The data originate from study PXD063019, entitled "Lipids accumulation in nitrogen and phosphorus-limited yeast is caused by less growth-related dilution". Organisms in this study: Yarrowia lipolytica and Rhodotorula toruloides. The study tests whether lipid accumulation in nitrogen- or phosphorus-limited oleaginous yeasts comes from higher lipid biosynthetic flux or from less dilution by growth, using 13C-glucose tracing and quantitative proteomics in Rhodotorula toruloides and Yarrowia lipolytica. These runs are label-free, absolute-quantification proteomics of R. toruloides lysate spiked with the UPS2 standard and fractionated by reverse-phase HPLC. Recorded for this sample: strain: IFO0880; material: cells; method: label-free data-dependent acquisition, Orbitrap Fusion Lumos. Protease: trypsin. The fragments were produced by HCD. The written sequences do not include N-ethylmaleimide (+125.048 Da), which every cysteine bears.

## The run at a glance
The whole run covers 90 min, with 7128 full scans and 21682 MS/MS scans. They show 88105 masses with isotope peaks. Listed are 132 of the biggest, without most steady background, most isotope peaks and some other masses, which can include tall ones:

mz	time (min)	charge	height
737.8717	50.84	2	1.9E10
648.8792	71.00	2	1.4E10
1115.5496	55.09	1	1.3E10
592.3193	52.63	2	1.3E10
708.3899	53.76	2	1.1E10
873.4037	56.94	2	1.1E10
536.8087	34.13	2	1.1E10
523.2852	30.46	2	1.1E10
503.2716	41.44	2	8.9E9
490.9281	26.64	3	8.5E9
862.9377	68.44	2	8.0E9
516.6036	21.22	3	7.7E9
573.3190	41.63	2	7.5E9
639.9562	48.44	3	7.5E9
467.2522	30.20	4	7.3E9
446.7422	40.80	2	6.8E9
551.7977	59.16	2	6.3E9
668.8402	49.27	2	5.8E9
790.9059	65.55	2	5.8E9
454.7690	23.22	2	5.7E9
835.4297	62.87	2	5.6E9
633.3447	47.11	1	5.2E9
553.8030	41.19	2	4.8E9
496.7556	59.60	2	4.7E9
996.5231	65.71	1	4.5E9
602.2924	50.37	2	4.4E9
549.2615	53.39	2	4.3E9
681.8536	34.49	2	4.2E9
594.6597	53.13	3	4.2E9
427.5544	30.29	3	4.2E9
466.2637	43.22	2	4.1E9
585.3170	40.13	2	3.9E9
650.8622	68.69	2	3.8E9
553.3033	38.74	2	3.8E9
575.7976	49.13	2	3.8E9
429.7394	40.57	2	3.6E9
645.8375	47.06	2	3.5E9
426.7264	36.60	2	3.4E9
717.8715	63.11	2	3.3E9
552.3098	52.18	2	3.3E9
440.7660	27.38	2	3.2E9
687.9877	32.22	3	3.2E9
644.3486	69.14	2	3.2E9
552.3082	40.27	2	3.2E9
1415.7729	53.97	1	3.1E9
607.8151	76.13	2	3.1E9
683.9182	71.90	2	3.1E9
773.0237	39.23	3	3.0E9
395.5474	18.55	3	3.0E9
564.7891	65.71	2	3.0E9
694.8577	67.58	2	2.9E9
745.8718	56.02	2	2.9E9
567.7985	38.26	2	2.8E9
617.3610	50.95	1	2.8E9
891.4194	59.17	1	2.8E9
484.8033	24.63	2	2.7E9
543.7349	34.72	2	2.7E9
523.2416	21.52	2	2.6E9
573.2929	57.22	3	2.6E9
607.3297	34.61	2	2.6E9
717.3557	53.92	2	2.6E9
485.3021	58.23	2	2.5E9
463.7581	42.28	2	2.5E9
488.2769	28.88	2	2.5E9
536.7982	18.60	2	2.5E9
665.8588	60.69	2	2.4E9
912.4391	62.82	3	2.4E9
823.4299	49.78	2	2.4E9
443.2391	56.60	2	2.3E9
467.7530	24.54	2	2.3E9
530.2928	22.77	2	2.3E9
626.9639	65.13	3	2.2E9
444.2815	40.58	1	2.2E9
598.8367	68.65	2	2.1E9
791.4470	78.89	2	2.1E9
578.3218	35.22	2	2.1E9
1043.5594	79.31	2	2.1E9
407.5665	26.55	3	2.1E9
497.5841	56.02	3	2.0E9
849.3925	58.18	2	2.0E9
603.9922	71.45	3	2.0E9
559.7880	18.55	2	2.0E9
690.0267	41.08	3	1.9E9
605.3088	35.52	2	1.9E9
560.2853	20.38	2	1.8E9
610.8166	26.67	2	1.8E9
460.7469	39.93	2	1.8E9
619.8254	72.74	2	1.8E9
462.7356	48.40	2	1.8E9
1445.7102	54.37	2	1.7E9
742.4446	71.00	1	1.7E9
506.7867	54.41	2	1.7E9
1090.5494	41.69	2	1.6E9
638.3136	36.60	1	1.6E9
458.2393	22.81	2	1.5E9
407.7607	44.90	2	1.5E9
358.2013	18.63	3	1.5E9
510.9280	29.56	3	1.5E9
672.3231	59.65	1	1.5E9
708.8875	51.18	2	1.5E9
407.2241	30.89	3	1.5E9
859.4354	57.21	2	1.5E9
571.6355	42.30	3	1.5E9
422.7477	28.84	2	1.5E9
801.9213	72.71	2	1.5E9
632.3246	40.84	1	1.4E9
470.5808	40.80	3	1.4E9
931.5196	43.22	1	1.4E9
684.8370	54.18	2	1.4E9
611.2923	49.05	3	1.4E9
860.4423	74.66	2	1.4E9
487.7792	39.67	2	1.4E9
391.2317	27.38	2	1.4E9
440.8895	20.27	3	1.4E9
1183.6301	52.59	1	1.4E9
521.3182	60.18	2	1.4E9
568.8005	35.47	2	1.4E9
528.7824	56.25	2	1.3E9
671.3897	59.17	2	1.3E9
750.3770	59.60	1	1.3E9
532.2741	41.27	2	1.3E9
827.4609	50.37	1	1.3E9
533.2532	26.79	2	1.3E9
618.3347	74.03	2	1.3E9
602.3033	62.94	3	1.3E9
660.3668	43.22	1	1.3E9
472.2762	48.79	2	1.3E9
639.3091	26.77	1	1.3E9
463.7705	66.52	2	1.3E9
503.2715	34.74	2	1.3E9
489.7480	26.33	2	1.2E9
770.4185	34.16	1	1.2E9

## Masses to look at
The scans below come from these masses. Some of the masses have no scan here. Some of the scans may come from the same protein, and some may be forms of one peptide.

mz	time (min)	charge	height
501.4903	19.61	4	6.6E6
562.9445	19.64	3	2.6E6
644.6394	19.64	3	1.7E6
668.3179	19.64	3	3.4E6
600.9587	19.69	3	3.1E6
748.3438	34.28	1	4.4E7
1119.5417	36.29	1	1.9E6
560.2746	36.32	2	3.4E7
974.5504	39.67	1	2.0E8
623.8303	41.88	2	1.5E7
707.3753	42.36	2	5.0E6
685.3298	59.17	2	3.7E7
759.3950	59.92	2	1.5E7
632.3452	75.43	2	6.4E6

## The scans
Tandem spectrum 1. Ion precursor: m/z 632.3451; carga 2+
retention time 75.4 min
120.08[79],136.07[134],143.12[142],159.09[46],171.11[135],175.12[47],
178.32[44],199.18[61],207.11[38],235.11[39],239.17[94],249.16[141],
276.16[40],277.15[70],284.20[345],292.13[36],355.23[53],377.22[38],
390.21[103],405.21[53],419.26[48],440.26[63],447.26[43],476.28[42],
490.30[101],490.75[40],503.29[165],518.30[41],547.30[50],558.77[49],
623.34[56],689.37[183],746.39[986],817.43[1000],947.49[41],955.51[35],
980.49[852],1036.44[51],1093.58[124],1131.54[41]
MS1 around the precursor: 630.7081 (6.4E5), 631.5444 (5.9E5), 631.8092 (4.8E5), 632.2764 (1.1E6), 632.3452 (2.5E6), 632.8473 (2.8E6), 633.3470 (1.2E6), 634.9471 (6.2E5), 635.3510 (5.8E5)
Fragment annotation: 175.12 [y1 +R]; 276.16 [y2 +T]; 390.21 [y3 +N]; 503.29 [y4 +L]; 689.37 [y5 +W]; 746.39 [y6 +G]; 817.43 [y7 +A]; 980.49 [y8 +Y]; 490.75 [y8 2+]; 1093.58 [y9 +L]; 171.11 [b2 +GL]; 284.20 [b3 +L]; 447.26 [b4 +Y]; 518.30 [b5 +A]; 143.12 [a2]; 419.26 [a4]; 490.30 [a5]; 623.34 [precursor-H2O 2+]; 207.11 [int(YA-CO)]; 235.11 [int(YA)]; 249.16 [int(LY-CO)]; 277.15 [int(LY)]; 292.13 [int(YAG)]; 405.21 [int(LYAG)]; 136.07 [imm. Y]; 159.09 [imm. W]
Assignment: GLLYAGWLNTR
Posterior probability: 99%

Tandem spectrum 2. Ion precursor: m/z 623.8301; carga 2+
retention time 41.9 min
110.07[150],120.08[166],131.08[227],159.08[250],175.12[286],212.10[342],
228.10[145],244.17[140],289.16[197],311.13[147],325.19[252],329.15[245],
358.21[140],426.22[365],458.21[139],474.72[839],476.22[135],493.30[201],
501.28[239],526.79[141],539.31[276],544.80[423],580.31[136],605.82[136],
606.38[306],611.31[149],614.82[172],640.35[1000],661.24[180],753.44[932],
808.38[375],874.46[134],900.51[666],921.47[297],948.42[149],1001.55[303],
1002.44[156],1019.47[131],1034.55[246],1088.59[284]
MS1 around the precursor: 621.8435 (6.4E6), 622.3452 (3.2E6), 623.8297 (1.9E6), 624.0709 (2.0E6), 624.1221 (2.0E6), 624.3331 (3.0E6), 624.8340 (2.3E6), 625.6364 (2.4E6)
Fragment annotation: 175.12 [y1 +R]; 289.16 [y2 +N]; 426.22 [y3 +H]; 539.31 [y4 +L]; 640.35 [y5 +T]; 753.44 [y6 +L]; 900.51 [y7 +F]; 1001.55 [y8 +T]; 501.28 [y8 2+]; 1088.59 [y9 +S]; 544.80 [y9 2+]; 580.31 [y10 2+ +A]; 159.08 [b2 +SA]; 228.10 [b3-H2O]; 329.15 [b4-H2O]; 476.22 [b5-H2O]; 131.08 [a2]; 614.82 [precursor-H2O 2+]; 110.07 [imm. H]; 120.08 [imm. F]
Assignment: SASTFLTLHNR
Posterior probability: 99%

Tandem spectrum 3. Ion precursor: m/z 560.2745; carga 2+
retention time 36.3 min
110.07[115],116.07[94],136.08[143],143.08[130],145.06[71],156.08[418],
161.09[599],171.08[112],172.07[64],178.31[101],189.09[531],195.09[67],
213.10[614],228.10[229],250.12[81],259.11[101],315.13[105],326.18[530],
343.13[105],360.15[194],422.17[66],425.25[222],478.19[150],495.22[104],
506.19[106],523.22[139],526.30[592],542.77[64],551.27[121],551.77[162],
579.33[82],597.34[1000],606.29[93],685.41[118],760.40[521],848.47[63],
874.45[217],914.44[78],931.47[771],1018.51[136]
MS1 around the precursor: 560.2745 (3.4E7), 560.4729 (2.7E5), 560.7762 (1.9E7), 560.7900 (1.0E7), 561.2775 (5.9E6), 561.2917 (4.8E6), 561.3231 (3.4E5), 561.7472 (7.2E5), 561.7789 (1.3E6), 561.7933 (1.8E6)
Fragment annotation: 156.08 [y1 +H]; 213.10 [y2 +G]; 326.18 [y3 +I]; 425.25 [y4 +V]; 526.30 [y5 +T]; 597.34 [y6 +A]; 760.40 [y7 +Y]; 874.45 [y8 +N]; 931.47 [y9 +G]; 1018.51 [y10 +S]; 189.09 [b2 +TS]; 360.15 [b4 +GN]; 523.22 [b5 +Y]; 195.09 [y2-H2O]; 579.33 [y6-H2O]; 914.44 [y9-NH3]; 171.08 [b2-H2O]; 228.10 [b3-H2O]; 343.13 [b4-NH3]; 506.19 [b5-NH3]; 161.09 [a2]; 495.22 [a5]; 551.27 [precursor-H2O 2+]; 551.77 [precursor-NH3 2+]; 145.06 [int(SG)]; 172.07 [int(GN)]; 259.11 [int(SGN)]; 422.17 [int(SGNY)]; 110.07 [imm. H]; 136.08 [imm. Y]
Assignment: TSGNYATVIGH
Posterior probability: 99%

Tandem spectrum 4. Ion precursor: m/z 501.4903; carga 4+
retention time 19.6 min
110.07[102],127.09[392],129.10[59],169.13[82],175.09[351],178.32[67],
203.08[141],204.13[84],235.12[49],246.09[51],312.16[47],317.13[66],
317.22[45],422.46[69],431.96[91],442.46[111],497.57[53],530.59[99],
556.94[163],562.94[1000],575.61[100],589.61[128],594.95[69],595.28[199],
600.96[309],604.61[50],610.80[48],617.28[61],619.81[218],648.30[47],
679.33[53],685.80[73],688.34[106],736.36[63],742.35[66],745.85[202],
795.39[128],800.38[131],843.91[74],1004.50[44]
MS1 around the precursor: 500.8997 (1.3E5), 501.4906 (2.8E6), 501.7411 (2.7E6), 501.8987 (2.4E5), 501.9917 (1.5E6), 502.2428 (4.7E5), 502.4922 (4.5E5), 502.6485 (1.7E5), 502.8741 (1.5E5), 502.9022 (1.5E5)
Fragment annotation: 204.13 [y2 +GK]; 317.22 [y3 +I]; 1004.50 [y10]; 619.81 [y12 2+ +PH]; 688.34 [y13 2+ +H]; 745.85 [y14 2+ +D]; 497.57 [y14 3+]; 795.39 [y15 2+ +V]; 530.59 [y15 3+]; 843.91 [y16 2+ +P]; 562.94 [y16 3+]; 422.46 [y16 4+]; 600.96 [y17 3+ +N]; 203.08 [b2 +AM]; 317.13 [b3 +N]; 129.10 [y1-H2O]; 175.09 [a2]; 235.12 [int(HP)]; 246.09 [int(MN)]; 312.16 [int(PVD)]; 110.07 [imm. H]
Assignment: AMNPVDHPHGGGNHQHIGK
Posterior probability: 99%

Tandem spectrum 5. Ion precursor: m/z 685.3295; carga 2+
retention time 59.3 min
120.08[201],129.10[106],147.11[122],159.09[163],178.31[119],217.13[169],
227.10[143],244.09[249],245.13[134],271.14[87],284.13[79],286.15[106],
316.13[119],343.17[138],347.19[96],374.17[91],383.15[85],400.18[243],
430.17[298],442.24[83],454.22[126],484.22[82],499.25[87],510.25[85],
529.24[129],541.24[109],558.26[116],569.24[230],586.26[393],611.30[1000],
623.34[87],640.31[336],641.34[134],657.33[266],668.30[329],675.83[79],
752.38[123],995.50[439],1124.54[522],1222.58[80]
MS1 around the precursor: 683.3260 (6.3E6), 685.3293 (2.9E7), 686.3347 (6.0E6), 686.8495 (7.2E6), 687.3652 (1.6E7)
Fragment annotation: none
Assignment: not identified
Several fragments fit a peptide of similar m/z: FPEGSVELYAEK/2 at m/z 684.84, with 147.11 [y1]; 245.13 [b2]; 347.19 [y3]; 374.17 [b3]; 510.25 [y4]; 623.34 [y5]; 752.38 [y6]; 995.50 [y9]; 1124.54 [y10]

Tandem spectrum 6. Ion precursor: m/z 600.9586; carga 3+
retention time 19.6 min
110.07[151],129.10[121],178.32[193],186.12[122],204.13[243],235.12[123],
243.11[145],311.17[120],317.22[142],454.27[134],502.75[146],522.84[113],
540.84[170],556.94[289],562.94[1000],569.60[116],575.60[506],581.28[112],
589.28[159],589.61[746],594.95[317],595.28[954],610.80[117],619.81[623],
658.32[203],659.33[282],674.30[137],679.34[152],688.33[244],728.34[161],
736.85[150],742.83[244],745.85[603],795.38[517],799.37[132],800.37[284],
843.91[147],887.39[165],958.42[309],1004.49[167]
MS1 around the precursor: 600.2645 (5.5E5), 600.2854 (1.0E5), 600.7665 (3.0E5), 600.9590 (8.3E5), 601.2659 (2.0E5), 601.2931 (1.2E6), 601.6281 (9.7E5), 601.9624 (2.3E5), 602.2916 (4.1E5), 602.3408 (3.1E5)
Relative to scan 4, the neutral mass is about 202.08 Da lighter. The peaks in common include that scan's y3, y10, y12 2+, y13 2+, y14 2+, y15 2+, y16 2+ and y16 3+.
Fragment annotation: 204.13 [y2 +GK]; 317.22 [y3 +I]; 454.27 [y4 +H]; 1004.49 [y10]; 502.75 [y10 2+]; 619.81 [y12 2+ +PH]; 688.33 [y13 2+ +H]; 745.85 [y14 2+ +D]; 795.38 [y15 2+ +V]; 843.91 [y16 2+ +P]; 562.94 [y16 3+]; 311.17 [b3 +NPV]; 674.30 [b13 2+]; 742.83 [b14 2+ +H]; 799.37 [b15 2+ +I]; 129.10 [y1-H2O]; 186.12 [y2-H2O]; 736.85 [y14-H2O 2+]; 594.95 [precursor-H2O 3+]; 595.28 [precursor-NH3 3+]; 235.12 [int(HP)]; 110.07 [imm. H]
Assignment: NPVDHPHGGGNHQHIGK
Posterior probability: 99%

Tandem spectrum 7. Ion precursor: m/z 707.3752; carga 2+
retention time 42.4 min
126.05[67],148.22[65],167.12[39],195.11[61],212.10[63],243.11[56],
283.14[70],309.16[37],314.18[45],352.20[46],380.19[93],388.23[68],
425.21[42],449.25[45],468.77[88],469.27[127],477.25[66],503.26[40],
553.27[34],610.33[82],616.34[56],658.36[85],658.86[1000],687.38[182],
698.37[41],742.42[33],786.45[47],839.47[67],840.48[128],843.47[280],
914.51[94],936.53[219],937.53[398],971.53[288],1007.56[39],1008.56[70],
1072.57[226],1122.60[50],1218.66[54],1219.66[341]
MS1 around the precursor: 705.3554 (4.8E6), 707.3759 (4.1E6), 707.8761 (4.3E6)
Fragment annotation: none
Assignment: no reliable match

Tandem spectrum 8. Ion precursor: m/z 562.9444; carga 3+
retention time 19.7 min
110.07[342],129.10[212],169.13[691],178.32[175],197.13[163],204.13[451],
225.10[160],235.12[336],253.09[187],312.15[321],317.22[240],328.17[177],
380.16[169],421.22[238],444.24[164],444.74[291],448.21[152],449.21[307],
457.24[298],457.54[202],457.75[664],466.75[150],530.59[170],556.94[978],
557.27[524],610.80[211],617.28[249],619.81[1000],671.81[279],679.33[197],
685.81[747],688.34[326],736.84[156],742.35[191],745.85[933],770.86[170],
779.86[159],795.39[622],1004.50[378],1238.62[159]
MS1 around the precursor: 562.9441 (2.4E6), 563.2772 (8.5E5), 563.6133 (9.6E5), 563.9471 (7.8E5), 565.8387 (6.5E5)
Against scan 6, the neutral mass is about 114.04 Da lighter. Shared peaks include scan 6's y2, y3, y10, y12 2+, y13 2+, y14 2+ and y15 2+. Shifted by that mass, divided by the ion's charge: that scan's b3 to 197.13 (b2 here), b13 2+ to 617.28 (b12 2+ here), b14 2+ to 685.81 (b13 2+ here), b15 2+ to 742.35 (b14 2+ here).
Fragment annotation: 204.13 [y2 +GK]; 317.22 [y3 +I]; 1004.50 [y10]; 1238.62 [y12 +PH]; 619.81 [y12 2+]; 688.34 [y13 2+ +H]; 745.85 [y14 2+ +D]; 795.39 [y15 2+ +V]; 530.59 [y15 3+]; 197.13 [b2 +PV]; 312.15 [b3 +D]; 449.21 [b4 +H]; 617.28 [b12 2+]; 685.81 [b13 2+ +H]; 742.35 [b14 2+ +I]; 770.86 [b15 2+ +G]; 129.10 [y1-H2O]; 736.84 [y14-H2O 2+]; 169.13 [a2]; 421.22 [a4]; 556.94 [precursor-H2O 3+]; 557.27 [precursor-NH3 3+]; 225.10 [int(DH-CO)]; 235.12 [int(HP)]; 253.09 [int(DH)]; 110.07 [imm. H]
Assignment: PVDHPHGGGNHQHIGK
Posterior probability: 99%

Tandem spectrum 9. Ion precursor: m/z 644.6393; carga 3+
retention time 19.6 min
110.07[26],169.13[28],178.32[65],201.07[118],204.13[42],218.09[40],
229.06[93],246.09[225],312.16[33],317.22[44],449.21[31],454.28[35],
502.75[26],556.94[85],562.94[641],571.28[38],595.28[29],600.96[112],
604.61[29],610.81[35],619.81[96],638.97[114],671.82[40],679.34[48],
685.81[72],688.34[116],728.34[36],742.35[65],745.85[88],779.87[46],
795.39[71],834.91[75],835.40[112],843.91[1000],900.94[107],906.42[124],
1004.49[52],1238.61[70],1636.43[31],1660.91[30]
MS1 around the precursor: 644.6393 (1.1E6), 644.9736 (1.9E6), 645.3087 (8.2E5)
Relative to scan 4, this peptide measures about 71.04 Da lighter. The two peak together, so the shorter may have broken off the longer in the ion source. Shared peaks include scan 4's y10, y12 2+, y13 2+, y14 2+, y15 2+, y16 2+, y16 3+ and y17 3+. Moved by the same mass: that scan's b3 to 246.09 (b2 here).
Fragment annotation: 204.13 [y2 +GK]; 317.22 [y3 +I]; 454.28 [y4 +H]; 1004.49 [y10]; 502.75 [y10 2+]; 571.28 [y11 2+ +H]; 1238.61 [y12 +P]; 619.81 [y12 2+]; 688.34 [y13 2+ +H]; 745.85 [y14 2+ +D]; 795.39 [y15 2+ +V]; 843.91 [y16 2+ +P]; 562.94 [y16 3+]; 900.94 [y17 2+ +N]; 600.96 [y17 3+]; 246.09 [b2 +MN]; 834.91 [y16-H2O 2+]; 835.40 [y16-NH3 2+]; 229.06 [b2-NH3]; 218.09 [a2]; 638.97 [precursor-NH3 3+]; 312.16 [int(PVD)]; 449.21 [int(PVDH)]; 110.07 [imm. H]
Assignment: MNPVDHPHGGGNHQHIGK
Posterior probability: 99%

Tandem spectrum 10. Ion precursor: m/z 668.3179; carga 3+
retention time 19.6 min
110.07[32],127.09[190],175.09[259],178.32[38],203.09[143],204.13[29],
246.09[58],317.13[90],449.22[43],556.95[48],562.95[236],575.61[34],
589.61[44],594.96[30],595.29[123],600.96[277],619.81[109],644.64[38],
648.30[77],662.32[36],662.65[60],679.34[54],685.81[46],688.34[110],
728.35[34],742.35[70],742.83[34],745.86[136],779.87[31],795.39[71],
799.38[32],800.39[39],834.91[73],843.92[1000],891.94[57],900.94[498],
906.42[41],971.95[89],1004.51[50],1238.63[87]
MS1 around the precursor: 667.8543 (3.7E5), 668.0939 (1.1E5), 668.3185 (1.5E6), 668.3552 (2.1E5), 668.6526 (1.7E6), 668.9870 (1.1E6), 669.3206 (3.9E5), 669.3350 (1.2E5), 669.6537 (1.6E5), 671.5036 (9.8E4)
The same neutral mass as scan 4, at another charge and at about the same time. Shared peaks include that scan's y10, y12 2+, y13 2+, y14 2+, y15 2+, y16 2+, y16 3+ and y17 3+.
Fragment annotation: 204.13 [y2 +GK]; 1004.51 [y10]; 1238.63 [y12 +PH]; 619.81 [y12 2+]; 688.34 [y13 2+ +H]; 745.86 [y14 2+ +D]; 795.39 [y15 2+ +V]; 843.92 [y16 2+ +P]; 562.95 [y16 3+]; 900.94 [y17 2+ +N]; 600.96 [y17 3+]; 644.64 [y18 3+ +M]; 203.09 [b2 +AM]; 317.13 [b3 +N]; 834.91 [y16-H2O 2+]; 891.94 [y17-H2O 2+]; 175.09 [a2]; 662.32 [precursor-H2O 3+]; 662.65 [precursor-NH3 3+]; 246.09 [int(MN)]; 449.22 [int(PVDH)]; 110.07 [imm. H]
Assignment: AMNPVDHPHGGGNHQHIGK
Posterior probability: 90%

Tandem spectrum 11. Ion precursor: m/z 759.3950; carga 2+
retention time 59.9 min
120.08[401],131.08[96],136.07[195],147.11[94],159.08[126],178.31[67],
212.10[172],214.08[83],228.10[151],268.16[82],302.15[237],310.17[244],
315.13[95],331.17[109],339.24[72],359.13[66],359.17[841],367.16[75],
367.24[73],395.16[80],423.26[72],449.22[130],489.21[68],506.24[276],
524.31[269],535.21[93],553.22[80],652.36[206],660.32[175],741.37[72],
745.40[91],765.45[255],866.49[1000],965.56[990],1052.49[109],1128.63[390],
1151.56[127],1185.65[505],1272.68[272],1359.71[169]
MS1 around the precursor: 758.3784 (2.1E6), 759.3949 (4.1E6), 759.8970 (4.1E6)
Fragment annotation: 147.11 [y1 +K]; 310.17 [y2 +Y]; 423.26 [y3 +L]; 524.31 [y4 +T]; 652.36 [y5 +Q]; 765.45 [y6 +L]; 866.49 [y7 +T]; 965.56 [y8 +V]; 1128.63 [y9 +Y]; 1185.65 [y10 +G]; 1272.68 [y11 +S]; 1359.71 [y12 +S]; 159.08 [b2 +AS]; 553.22 [b6]; 228.10 [b3-H2O]; 315.13 [b4-H2O]; 535.21 [b6-H2O]; 131.08 [a2]; 136.07 [imm. Y]
Assignment: ASSSGYVTLQTLYK
Posterior probability: 99%

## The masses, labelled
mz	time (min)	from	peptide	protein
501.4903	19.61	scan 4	AMNPVDHPHGGGNHQHIGK	60S ribosomal protein L2 (A0A061BIG9)
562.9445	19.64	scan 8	PVDHPHGGGNHQHIGK	60S ribosomal protein L2 (A0A061BIG9)
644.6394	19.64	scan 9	MNPVDHPHGGGNHQHIGK	60S ribosomal protein L2 (A0A061BIG9)
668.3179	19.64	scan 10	AMNPVDHPHGGGNHQHIGK	60S ribosomal protein L2 (A0A061BIG9)
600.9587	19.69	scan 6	NPVDHPHGGGNHQHIGK	60S ribosomal protein L2 (A0A061BIG9)
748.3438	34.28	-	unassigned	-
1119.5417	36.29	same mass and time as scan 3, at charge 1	TSGNYATVIGH	60S ribosomal protein L2 (A0A061BIG9)
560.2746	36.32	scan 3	TSGNYATVIGH	60S ribosomal protein L2 (A0A061BIG9)
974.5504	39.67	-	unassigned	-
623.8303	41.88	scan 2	SASTFLTLHNR	NEDD8-activating enzyme E1 regulatory subunit (A0A2T0A2C8)
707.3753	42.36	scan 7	unassigned	-
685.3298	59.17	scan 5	unassigned	-
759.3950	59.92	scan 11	ASSSGYVTLQTLYK	NEDD8-activating enzyme E1 regulatory subunit (A0A2T0A2C8)
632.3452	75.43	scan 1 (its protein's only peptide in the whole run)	GLLYAGWLNTR	RHTO0S01e08152g1_1 (A0A061AE74) (rests on one peptide)

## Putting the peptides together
- Scans 2 and 11: 2 peptides of NEDD8-activating enzyme E1 regulatory subunit (AAT19DRAFT_9503, A0A2T0A2C8). These scans cover residues 368-381 and 470-480 of its 599 residues.
- Scans 3, 4, 6, 8, 9 and 10: 5 peptides of 60S ribosomal protein L2 (FGENESH: predicted gene_1.22, A0A061BIG9). These scans cover residues 128-138 and 202-220 of its 254 residues.